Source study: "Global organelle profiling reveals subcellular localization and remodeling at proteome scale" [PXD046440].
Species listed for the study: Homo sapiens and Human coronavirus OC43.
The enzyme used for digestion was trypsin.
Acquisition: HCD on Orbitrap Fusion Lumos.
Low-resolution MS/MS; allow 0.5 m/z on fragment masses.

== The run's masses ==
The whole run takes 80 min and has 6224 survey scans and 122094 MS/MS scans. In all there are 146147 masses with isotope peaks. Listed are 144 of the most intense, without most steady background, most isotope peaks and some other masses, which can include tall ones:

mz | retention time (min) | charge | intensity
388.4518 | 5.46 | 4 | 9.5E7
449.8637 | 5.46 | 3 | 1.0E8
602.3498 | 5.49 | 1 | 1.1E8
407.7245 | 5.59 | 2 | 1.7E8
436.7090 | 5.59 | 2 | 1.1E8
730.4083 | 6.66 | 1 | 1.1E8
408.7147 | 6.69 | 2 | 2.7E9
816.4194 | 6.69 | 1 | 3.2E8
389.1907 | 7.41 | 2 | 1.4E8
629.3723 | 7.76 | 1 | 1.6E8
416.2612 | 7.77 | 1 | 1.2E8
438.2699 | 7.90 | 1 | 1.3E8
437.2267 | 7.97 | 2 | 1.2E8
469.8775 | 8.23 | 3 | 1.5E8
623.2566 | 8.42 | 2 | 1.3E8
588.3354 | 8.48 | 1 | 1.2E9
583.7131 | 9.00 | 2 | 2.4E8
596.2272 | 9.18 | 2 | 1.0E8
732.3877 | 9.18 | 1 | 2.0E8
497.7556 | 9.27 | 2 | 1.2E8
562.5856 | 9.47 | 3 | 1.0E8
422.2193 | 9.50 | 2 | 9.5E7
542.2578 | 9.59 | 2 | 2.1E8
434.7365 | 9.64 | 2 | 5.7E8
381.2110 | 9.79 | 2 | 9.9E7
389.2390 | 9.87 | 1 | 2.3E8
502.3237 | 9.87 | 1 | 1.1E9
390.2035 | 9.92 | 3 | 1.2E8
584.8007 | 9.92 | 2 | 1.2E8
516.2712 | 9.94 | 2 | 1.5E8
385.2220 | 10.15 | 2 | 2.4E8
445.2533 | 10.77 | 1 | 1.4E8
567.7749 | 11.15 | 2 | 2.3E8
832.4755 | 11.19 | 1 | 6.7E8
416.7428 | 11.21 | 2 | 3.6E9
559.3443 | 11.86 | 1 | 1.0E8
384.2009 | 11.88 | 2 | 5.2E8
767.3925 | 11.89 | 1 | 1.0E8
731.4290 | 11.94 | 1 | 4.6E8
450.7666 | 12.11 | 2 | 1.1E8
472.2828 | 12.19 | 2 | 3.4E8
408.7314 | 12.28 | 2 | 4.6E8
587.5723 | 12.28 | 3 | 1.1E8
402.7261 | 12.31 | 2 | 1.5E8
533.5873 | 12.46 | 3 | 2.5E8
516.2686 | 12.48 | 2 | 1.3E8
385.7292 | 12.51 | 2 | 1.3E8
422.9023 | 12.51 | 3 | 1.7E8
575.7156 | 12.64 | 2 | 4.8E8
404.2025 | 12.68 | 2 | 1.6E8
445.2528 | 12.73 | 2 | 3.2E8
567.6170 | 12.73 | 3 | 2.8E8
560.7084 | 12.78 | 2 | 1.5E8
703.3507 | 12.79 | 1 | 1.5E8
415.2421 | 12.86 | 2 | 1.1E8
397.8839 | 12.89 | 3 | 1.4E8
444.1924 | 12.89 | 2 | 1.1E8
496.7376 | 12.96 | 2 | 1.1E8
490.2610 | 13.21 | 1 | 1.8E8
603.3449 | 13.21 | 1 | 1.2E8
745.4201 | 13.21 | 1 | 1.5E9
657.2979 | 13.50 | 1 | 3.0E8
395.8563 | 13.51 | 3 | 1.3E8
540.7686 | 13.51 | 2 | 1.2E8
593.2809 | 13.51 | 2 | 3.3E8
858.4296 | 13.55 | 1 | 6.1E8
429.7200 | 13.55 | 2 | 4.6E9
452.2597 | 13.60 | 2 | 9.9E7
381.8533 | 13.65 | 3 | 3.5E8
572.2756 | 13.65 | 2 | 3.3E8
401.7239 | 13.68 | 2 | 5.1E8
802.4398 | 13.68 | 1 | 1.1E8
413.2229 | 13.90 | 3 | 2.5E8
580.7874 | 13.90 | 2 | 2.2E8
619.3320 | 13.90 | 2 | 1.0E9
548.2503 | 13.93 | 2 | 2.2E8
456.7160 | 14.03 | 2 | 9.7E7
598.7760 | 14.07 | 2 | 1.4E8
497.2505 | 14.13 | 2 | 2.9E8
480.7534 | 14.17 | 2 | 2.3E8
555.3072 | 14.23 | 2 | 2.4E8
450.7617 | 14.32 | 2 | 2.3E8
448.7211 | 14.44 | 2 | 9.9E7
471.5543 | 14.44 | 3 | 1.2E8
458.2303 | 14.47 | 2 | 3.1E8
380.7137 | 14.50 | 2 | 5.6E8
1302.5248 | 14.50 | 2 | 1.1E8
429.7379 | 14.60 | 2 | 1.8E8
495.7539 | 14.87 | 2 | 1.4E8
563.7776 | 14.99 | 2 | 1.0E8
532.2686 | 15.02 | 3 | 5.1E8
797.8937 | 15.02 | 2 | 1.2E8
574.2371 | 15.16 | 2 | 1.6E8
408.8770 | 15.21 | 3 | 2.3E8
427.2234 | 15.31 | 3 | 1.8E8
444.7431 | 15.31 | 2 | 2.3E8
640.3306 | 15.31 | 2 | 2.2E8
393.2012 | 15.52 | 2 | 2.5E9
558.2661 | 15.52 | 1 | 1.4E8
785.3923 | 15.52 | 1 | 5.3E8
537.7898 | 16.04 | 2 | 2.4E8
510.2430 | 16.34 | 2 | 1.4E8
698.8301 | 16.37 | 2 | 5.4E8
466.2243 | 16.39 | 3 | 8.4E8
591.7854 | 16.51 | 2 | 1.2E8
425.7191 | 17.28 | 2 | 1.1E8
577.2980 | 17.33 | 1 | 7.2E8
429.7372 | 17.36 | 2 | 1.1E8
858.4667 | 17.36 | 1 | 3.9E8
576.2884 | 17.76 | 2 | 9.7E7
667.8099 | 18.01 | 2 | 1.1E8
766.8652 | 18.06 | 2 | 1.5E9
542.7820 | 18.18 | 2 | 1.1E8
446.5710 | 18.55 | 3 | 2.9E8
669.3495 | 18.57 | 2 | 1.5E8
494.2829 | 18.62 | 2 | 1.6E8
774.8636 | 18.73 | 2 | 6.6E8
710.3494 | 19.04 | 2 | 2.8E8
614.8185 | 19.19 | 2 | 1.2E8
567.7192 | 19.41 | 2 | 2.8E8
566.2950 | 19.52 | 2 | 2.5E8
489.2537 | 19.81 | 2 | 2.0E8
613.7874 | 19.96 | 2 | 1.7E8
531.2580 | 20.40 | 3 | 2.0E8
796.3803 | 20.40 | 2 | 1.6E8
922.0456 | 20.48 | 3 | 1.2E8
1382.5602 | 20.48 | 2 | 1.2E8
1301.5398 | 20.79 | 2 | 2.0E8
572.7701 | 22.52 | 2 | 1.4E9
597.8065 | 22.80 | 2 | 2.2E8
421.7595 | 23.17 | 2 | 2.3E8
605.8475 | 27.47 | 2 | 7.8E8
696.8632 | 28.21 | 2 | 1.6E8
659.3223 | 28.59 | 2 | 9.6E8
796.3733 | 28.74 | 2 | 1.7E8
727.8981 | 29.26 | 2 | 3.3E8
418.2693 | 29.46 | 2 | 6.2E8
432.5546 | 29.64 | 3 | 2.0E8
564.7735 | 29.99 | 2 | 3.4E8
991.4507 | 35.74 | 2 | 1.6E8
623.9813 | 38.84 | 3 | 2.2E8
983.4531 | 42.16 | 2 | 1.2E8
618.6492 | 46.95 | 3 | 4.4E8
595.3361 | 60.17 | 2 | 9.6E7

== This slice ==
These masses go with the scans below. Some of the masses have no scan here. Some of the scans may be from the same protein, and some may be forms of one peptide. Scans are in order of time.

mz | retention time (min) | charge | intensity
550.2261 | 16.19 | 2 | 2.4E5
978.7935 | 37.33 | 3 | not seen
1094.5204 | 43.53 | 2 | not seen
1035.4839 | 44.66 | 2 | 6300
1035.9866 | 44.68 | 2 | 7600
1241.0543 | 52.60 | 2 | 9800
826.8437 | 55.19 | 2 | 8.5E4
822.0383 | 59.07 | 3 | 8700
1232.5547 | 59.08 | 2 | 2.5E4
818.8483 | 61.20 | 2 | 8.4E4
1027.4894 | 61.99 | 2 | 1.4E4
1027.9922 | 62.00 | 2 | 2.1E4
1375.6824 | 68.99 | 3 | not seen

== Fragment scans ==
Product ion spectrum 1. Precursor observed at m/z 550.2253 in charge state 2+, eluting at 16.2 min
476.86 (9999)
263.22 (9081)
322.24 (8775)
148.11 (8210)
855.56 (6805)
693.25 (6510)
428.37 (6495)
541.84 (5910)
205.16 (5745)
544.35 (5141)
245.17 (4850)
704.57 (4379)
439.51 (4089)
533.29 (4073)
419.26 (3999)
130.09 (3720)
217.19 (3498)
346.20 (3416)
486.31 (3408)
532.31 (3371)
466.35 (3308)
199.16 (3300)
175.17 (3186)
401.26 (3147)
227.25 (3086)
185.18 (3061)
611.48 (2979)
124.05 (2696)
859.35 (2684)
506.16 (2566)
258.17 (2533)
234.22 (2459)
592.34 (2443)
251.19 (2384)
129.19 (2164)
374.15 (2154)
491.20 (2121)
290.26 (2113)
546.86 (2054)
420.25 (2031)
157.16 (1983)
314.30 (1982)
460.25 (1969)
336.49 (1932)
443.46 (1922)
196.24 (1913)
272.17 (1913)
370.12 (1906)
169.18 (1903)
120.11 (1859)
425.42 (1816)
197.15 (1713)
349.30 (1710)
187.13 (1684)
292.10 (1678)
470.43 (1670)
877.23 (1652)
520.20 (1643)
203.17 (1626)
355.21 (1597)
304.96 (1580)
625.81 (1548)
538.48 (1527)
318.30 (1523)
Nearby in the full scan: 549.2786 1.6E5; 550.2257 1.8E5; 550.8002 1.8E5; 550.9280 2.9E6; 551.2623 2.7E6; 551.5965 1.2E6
Identified fragments: y1 +E = 148.11, y2 +D = 263.22, b2 +GM(ox) = 205.16, b3 +L = 318.30, b4 +T = 419.26, b5 +S = 506.16, y3-H2O = 374.15, b2-H2O = 187.13, b4-H2O = 401.26, a3 = 290.26
Peptide matches: {"GM(ox)LTSTTEDE": "very high, 99%"}
Source protein: Phosphatidate cytidylyltransferase 2 (CDS2, O95674)

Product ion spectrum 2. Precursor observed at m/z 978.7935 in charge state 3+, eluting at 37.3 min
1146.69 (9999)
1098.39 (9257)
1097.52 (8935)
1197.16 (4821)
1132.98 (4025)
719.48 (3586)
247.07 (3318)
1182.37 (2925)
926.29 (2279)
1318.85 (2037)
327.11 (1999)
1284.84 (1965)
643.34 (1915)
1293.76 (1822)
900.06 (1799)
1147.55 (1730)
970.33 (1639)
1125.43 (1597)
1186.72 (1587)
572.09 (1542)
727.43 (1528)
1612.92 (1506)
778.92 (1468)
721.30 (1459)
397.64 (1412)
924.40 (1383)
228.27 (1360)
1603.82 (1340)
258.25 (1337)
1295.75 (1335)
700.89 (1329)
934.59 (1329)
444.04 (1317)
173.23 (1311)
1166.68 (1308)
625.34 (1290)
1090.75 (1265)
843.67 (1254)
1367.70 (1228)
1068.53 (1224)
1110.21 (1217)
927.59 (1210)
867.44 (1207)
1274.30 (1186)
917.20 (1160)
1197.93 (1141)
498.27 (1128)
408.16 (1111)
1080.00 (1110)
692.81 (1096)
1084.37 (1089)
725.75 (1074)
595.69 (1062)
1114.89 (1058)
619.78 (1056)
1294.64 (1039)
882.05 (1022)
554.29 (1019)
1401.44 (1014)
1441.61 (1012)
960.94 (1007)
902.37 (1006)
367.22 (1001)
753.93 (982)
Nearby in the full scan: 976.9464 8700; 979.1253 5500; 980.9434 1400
Identified fragments: y9 = 719.48, y12 +SVY = 1068.53, y23++ = 1098.39, y24++ +P = 1146.69, y25++ +A = 1182.37, y27++ +VQ = 1295.75, y29++ +GS = 1367.70, b3 +SLG = 258.25, b7 = 643.34, y19-H2O++ = 900.06, y25-H3PO4++ = 1132.98, y26-H3PO4++ = 1197.16, y29-H3PO4++ = 1318.85, b4-H2O = 327.11, b6-H2O = 554.29, b7-H2O = 625.34, a2 or b4++ = 173.23
Peptide matches: {"SLGSVQAPSYGARPVSS(ph)AASVYAGAGGSGSR": "very low, 35%", "SLGSVQAPSYGARPVS(ph)SAASVYAGAGGSGSR": "very low, 30%", "SLGSVQAPSYGARPVSSAAS(ph)VYAGAGGSGSR": "very low, 10%"}
Localization is not certain.
Source protein: Keratin, type I cytoskeletal 18 (KRT18, P05783) (or a close relative), if the peptide is right

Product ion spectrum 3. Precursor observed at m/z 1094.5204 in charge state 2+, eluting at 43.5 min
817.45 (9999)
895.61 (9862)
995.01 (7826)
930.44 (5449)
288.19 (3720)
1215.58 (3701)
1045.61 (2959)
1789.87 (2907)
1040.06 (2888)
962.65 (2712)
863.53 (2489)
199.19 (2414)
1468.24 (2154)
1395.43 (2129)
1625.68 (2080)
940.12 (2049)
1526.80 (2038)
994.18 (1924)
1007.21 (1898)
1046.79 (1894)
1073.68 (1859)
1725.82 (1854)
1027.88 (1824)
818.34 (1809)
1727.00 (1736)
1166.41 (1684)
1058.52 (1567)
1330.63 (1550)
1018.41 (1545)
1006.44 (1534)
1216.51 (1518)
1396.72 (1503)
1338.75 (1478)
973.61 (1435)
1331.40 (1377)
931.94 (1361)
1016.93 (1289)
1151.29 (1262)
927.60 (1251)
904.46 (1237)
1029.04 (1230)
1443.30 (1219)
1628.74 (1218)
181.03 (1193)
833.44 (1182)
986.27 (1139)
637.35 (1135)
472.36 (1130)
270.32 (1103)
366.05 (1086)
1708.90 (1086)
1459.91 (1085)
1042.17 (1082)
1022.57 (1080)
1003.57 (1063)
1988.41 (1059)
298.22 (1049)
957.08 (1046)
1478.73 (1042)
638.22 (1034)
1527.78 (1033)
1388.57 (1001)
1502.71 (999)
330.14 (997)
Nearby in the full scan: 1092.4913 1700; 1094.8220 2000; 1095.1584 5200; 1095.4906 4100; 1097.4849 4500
Identified fragments: y2 +LR = 288.19, y7 = 817.45, y8 +L = 930.44, y9 +D = 1045.61, y11 +GL = 1215.58, y12 +D = 1330.63, y16 = 1789.87, y16++ = 895.61, b3 +LSP = 298.22, b9 = 973.61, a3 or y2-H2O = 270.32, y7 13C = 818.34, y9 13C = 1046.79, y11 13C = 1216.51
Peptide matches: {"LSPTPSM(ox)QDGLDLPSETDLR": "very high, 99%"}
Source protein: Cyclin-L1 (CCNL1, Q9UK58)

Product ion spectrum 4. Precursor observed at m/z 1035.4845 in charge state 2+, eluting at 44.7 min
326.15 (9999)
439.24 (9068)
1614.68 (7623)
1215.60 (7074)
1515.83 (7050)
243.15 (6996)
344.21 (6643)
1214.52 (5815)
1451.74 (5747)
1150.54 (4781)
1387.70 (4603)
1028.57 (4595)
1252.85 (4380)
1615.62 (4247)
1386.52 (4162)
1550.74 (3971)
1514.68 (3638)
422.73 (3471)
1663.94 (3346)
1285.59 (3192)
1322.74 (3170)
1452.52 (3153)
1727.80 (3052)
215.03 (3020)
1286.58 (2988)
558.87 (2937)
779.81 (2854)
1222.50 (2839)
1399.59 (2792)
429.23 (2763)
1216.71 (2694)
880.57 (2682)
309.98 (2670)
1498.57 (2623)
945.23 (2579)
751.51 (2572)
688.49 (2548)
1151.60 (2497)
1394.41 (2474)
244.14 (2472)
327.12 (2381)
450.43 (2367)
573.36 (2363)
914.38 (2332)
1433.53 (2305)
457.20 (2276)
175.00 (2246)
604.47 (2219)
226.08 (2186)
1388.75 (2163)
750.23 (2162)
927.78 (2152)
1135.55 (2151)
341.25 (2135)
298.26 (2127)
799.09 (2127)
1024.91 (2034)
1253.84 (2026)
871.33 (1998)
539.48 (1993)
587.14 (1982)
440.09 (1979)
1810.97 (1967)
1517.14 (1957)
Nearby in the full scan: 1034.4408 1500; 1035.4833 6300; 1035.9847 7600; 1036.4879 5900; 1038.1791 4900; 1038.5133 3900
Identified fragments: y1 +R = 175.00, y5 = 604.47, y6 +M(ox) = 751.51, y7 +Y = 914.38, y8 +N = 1028.57, y9 +W = 1214.52, y10 +A = 1285.59, y11 +T = 1386.52, y12 +Q = 1514.68, b2 +NQ = 243.15, b3 +T = 344.21, b4 +L = 457.20, b2-NH3 = 226.08, b3-H2O = 326.15, b4-H2O = 439.24, a2 = 215.03, a4 = 429.23, b4-H2O 13C = 440.09, y10 13C = 1286.58
Peptide matches: {"NQTLVQTAWNYM(ox)NDSLR": "very high, 99%"}
Source protein: Cyclin-L1 (CCNL1, Q9UK58)

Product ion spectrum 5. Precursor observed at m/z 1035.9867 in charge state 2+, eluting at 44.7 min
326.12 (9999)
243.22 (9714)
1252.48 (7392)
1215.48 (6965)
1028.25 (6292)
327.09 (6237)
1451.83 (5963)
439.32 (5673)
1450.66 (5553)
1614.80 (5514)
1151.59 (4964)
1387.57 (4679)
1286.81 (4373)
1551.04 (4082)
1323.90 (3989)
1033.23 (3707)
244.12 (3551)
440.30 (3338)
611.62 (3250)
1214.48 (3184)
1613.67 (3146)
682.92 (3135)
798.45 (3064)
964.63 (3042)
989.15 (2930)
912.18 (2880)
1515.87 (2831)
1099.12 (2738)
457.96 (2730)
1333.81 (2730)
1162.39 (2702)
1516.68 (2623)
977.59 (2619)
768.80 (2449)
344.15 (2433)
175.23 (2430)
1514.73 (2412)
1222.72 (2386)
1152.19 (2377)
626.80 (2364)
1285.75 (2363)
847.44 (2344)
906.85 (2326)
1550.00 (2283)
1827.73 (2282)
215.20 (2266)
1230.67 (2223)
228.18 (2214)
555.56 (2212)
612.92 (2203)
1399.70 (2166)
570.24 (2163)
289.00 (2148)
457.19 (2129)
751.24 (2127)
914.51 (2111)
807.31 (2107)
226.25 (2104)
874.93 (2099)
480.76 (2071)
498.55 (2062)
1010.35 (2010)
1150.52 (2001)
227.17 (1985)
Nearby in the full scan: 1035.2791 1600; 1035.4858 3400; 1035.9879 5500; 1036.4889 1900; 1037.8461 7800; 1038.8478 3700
Identified fragments: y1 +R = 175.23, y6 = 751.24, y8 +NY = 1028.25, y9 +W = 1214.48, y10 +A = 1285.75, y12 +QT = 1514.73, y13 +V = 1613.67, y13++ = 807.31, y15 +TL = 1827.73, b2 +NQ = 243.22, b3 +T = 344.15, b4 +L = 457.19, y8-H2O = 1010.35, b3-H2O = 326.12, b4-H2O = 439.32, a2 = 215.20, y7 or y15++ = 914.51, y12 13C = 1515.87
Peptide matches: {"NQTLVQTAWNYM(ox)NDSLR at M+1": "high, 95%"}
Source protein: Cyclin-L1 (CCNL1, Q9UK58)

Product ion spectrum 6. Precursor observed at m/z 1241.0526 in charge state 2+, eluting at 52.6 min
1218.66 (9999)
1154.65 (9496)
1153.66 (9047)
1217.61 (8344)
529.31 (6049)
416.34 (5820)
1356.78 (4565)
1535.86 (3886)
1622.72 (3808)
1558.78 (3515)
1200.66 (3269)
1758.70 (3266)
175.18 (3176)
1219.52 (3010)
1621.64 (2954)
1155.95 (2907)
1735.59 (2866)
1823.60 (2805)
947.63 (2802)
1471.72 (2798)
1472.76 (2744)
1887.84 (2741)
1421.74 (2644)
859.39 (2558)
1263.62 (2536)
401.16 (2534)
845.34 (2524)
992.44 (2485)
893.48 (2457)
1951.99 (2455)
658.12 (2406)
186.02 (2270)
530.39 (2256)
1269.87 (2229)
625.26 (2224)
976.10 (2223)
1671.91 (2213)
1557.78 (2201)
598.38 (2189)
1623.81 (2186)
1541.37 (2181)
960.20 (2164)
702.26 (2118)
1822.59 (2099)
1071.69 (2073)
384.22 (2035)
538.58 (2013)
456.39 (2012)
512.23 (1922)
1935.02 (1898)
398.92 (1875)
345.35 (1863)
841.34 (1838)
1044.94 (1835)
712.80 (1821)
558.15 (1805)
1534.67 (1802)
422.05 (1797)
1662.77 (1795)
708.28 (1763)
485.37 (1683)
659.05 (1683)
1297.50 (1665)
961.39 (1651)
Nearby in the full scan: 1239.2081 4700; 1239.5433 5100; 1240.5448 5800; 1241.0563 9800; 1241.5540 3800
Identified fragments: y1 +R = 175.18, y3 +LQ = 416.34, y4 +L = 529.31, y9 = 1217.61, y12 +DSD = 1534.67, y13 +S = 1621.64, y16++ +ESL = 976.10, b3 +GWT = 345.35, b8 = 859.39, b12 = 1263.62, b16 = 1822.59, b4-H2O = 384.22, b5-H2O = 512.23, b8-H2O = 841.34, b16 13C = 1823.60
Peptide matches: {"GWTGQESLSDSDPEM(ox)WELLQR at M+1": "low, 45%"}
Source protein: Serine hydroxymethyltransferase, mitochondrial (SHMT2, P34897), if the peptide is right

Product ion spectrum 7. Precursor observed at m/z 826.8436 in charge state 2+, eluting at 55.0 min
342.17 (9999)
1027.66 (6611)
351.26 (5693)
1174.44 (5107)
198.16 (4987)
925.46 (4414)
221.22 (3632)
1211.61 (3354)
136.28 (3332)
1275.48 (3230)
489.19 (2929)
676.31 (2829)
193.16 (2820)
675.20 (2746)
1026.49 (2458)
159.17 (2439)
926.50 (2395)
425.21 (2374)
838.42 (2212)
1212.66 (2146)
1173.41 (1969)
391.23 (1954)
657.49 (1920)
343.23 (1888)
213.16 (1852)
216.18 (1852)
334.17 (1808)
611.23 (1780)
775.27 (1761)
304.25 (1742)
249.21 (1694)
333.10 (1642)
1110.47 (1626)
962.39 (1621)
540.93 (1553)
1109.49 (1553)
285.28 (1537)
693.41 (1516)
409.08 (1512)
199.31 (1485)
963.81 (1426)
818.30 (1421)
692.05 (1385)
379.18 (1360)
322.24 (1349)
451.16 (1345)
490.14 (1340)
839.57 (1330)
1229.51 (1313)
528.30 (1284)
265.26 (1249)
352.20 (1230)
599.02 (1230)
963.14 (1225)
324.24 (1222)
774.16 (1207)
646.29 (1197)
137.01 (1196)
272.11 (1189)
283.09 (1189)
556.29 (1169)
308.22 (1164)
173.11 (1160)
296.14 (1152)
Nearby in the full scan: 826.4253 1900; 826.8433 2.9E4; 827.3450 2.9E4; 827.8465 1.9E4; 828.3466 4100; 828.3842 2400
Identified fragments: y2 +HW = 342.17, y3 +M(ox) = 489.19, y4 +W = 675.20, y5 +Y = 838.42, y6 +S = 925.46, y7 +T = 1026.49, y8 +F = 1173.41, b3 +ASG = 216.18, b4 +Y = 379.18, y2-H2O = 324.24, b3-H2O = 198.16, a4 = 351.26, imm Y = 136.28, y5 13C = 839.57, y6 13C = 926.50
Peptide matches: {"ASGYTFTSYWM(ox)HW": "very high, 99%"}

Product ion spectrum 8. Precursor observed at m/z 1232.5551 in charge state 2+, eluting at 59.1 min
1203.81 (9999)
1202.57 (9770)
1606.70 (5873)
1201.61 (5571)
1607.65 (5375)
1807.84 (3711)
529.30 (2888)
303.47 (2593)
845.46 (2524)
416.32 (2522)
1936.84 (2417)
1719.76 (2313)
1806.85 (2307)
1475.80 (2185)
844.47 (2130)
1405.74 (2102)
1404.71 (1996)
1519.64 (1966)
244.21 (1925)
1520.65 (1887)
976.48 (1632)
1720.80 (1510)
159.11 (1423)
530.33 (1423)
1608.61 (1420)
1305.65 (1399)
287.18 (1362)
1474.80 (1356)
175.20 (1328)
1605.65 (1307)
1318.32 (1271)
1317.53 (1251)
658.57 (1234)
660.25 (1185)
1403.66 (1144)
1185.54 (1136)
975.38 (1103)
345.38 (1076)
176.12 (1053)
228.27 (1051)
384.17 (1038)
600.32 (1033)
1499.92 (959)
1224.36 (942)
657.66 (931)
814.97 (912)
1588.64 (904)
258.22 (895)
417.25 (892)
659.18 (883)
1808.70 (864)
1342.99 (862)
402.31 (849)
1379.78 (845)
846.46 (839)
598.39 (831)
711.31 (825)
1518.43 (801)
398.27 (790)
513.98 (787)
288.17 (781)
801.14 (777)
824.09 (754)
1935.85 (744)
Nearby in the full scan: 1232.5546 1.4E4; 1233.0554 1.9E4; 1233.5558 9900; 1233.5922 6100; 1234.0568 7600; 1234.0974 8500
Identified fragments: y1 +R = 175.20, y2 +Q = 303.47, y3 +L = 416.32, y4 +L = 529.30, y5 +E = 658.57, y6 +W = 844.47, y7 +M = 975.38, y9 +PE = 1201.61, y11 +SD = 1403.66, y13 +SD = 1605.65, y20++ = 1203.81, b2 +GW = 244.21, b3 +T = 345.38, b4 +G = 402.31, b16 = 1806.85, b17 +E = 1935.85, y3-H2O = 398.27, b4-H2O = 384.17, b6 or y10++ = 659.18, imm W = 159.11, y3 13C = 417.25
Peptide matches: {"GWTGQESLSDSDPEMWELLQR": "very high, 99%"}
Source protein: Serine hydroxymethyltransferase, mitochondrial (SHMT2, P34897)

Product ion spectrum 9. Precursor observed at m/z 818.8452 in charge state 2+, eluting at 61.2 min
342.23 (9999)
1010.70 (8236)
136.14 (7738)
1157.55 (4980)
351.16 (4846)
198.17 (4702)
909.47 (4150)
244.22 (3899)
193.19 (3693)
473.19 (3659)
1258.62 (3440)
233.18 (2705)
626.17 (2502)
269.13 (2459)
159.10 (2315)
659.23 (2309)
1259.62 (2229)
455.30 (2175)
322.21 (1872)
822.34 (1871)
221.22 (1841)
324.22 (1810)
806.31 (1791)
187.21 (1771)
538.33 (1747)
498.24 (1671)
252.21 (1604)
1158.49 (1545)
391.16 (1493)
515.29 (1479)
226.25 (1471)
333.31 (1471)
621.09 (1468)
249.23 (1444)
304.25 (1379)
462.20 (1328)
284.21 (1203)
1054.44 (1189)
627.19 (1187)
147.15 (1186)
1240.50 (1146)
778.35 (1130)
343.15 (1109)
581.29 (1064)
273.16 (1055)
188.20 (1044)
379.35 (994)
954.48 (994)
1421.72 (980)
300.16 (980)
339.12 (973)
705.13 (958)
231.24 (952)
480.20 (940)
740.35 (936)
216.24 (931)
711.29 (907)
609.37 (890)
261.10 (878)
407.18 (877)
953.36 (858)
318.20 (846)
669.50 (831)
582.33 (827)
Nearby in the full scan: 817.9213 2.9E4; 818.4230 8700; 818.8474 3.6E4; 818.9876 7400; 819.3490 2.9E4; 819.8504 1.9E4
Relative to scan 7, this peptide measures about 16.00 Da lighter. The peaks in common include that scan's b3, b4 and y2. Moved by the same mass: that scan's y3 to 473.19, y4 to 659.23, y5 to 822.34, y6 to 909.47, y7 to 1010.70.
Identified fragments: y2 +HW = 342.23, y3 +M = 473.19, y4 +W = 659.23, y5 +Y = 822.34, y6 +S = 909.47, y7 +T = 1010.70, y8 +F = 1157.55, y9 +T = 1258.62, y10 +Y = 1421.72, b3 +ASG = 216.24, b4 +Y = 379.35, b5 +T = 480.20, y1-H2O = 187.21, y2-H2O = 324.22, b3-H2O = 198.17, b5-H2O = 462.20, b6-H2O = 609.37, a4 = 351.16, y6++ or y3-H2O = 455.30, imm Y = 136.14, y8 13C = 1158.49, y9 13C = 1259.62
Peptide matches: {"ASGYTFTSYWMHW": "very high, 99%"}

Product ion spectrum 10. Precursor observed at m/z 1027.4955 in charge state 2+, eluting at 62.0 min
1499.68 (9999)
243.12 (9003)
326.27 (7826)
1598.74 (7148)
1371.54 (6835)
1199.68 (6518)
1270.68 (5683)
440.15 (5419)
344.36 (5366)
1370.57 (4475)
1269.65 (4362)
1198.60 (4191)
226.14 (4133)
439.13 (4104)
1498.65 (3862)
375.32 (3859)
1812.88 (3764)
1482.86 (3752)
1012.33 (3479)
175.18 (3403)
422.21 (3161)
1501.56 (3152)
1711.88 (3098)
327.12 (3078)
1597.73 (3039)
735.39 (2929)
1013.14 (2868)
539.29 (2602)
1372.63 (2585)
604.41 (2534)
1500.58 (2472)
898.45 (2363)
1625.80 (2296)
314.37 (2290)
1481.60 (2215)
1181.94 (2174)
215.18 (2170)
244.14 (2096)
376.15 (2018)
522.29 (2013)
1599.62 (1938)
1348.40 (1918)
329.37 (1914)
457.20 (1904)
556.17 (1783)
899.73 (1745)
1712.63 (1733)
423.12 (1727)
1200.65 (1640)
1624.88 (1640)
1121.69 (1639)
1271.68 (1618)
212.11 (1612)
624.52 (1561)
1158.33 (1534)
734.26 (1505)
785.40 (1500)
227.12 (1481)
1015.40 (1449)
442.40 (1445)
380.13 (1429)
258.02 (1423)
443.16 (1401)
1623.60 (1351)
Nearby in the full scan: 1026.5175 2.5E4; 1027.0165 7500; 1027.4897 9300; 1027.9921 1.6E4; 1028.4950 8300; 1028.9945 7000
Against scan 4, the neutral mass is about 15.98 Da lighter. The peaks in common include that scan's b2, b3, b4, y1 and y5. Shifted by that mass: scan 4's y6 to 735.39, y7 to 898.45, y8 to 1012.33, y9 to 1198.60, y10 to 1269.65.
Identified fragments: y1 +R = 175.18, y3 +SL = 375.32, y5 +ND = 604.41, y6 +M = 735.39, y7 +Y = 898.45, y8 +N = 1012.33, y9 +W = 1198.60, y10 +A = 1269.65, y11 +T = 1370.57, y12 +Q = 1498.65, y13 +V = 1597.73, b2 +NQ = 243.12, b3 +T = 344.36, b4 +L = 457.20, b7 +VQT = 785.40, y12-NH3 = 1481.60, b2-NH3 = 226.14, b3-H2O = 326.27, b4-NH3 = 440.15, b5-NH3 = 539.29, a2 = 215.18
Peptide matches: {"NQTLVQTAWNYMNDSLR": "high, 90%"}
Source protein: Cyclin-L1 (CCNL1, Q9UK58)

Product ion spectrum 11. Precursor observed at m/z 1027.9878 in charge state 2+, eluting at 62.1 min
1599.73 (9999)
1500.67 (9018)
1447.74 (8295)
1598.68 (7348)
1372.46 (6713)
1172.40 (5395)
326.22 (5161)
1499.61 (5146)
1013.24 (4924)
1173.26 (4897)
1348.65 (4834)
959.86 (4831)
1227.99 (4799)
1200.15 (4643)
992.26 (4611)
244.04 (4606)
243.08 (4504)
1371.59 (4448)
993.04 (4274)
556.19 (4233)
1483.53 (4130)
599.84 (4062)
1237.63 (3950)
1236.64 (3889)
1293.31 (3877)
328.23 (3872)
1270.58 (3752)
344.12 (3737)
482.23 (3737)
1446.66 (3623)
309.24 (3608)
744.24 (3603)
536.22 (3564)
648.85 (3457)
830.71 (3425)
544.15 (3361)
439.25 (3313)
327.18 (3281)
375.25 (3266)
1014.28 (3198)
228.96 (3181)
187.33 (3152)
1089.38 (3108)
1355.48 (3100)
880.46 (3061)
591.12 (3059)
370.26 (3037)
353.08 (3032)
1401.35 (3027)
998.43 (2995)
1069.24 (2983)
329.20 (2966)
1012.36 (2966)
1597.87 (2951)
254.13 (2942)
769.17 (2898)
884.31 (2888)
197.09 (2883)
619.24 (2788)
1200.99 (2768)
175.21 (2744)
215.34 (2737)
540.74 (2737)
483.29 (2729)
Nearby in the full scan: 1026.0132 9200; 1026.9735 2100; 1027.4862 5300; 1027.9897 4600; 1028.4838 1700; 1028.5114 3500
Against scan 10, the neutral mass is about 0.98 Da heavier. The peaks in common include that scan's b2, b3, y1 and y3.
Identified fragments: y1 +R = 175.21, y3 +SL = 375.25, y8 = 1013.24, y10 +AW = 1270.58, y11 +T = 1371.59, y12 +Q = 1499.61, y13 +V = 1598.68, b2 +NQ = 243.08, b3 +T = 344.12, b5 +LV = 556.19, b4-H2O = 439.25, y8 13C = 1014.28
Peptide matches: {"NQTLVQTAWN(deam)YMNDSLR": "low, 60%", "NQTLVQTAWNYMN(deam)DSLR": "very low, 35%"}
Localization is not certain.
Source protein: Cyclin-L1 (CCNL1, Q9UK58)

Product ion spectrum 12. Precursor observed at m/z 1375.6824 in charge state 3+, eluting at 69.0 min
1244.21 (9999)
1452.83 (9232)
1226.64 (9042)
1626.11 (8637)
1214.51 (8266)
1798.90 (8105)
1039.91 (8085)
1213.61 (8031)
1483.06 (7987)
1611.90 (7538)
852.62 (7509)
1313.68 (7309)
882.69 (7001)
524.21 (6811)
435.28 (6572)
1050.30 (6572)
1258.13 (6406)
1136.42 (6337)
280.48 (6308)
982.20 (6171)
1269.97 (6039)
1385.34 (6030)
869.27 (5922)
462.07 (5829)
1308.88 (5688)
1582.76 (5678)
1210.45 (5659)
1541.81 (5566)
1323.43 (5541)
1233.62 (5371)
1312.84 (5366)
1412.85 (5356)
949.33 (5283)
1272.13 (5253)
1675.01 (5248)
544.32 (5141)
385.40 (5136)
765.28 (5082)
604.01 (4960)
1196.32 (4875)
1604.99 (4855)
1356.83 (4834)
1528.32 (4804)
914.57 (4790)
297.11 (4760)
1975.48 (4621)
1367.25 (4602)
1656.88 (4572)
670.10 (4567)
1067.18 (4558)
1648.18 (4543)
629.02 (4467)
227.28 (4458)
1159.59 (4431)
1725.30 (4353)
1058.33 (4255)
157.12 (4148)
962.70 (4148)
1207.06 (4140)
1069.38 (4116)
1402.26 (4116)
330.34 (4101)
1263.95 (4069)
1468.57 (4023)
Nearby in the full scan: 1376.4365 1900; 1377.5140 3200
Identified fragments: y4 = 524.21, y6 +LQ = 765.28, y8 +AL = 949.33, y9 +T = 1050.30, y10 +Y = 1213.61, y11 +V = 1312.84, y14 +N(deam)LA = 1611.90, y18++ = 962.70, y21++ +PYS = 1136.42, y28++ = 1541.81, y30++ +PA = 1626.11, b19++ = 1058.33, a2 or y1-H2O = 157.12
Peptide matches: {"ALEAFDLDPAQWGVNVQPYSGSPAN(deam)LAVYTALLQPHDR": "low, 60%"}
Source protein: Serine hydroxymethyltransferase, mitochondrial (SHMT2, P34897), if the peptide is right

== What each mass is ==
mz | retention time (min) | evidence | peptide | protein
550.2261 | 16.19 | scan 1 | GM(ox)LTSTTEDE | CDS2
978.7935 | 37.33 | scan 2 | SLGSVQAPSYGARPVSS(ph)AASVYAGAGGSGSR (only a guess) | KRT18 (or a close relative), if the peptide is right
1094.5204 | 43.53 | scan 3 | LSPTPSM(ox)QDGLDLPSETDLR | CCNL1
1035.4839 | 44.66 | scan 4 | NQTLVQTAWNYM(ox)NDSLR | CCNL1
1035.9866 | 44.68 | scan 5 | NQTLVQTAWNYM(ox)NDSLR at M+1 | CCNL1
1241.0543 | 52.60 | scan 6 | GWTGQESLSDSDPEM(ox)WELLQR at M+1 (only a guess) | SHMT2, if the peptide is right
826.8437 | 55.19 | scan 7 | ASGYTFTSYWM(ox)HW | -
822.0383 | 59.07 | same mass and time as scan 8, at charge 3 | GWTGQESLSDSDPEMWELLQR | SHMT2
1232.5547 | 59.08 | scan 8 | GWTGQESLSDSDPEMWELLQR | SHMT2
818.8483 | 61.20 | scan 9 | ASGYTFTSYWMHW | -
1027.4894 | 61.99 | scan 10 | NQTLVQTAWNYMNDSLR | CCNL1
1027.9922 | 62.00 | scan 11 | NQTLVQTAWN(deam)YMNDSLR (site uncertain) | CCNL1
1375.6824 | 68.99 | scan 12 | ALEAFDLDPAQWGVNVQPYSGSPAN(deam)LAVYTALLQPHDR (uncertain) | SHMT2, if the peptide is right

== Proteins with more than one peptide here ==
- Scans 3, 4, 5, 10 and 11: 2 peptides of Cyclin-L1 (CCNL1, Q9UK58). These scans cover residues 64-83 and 217-233 of its 526 residues.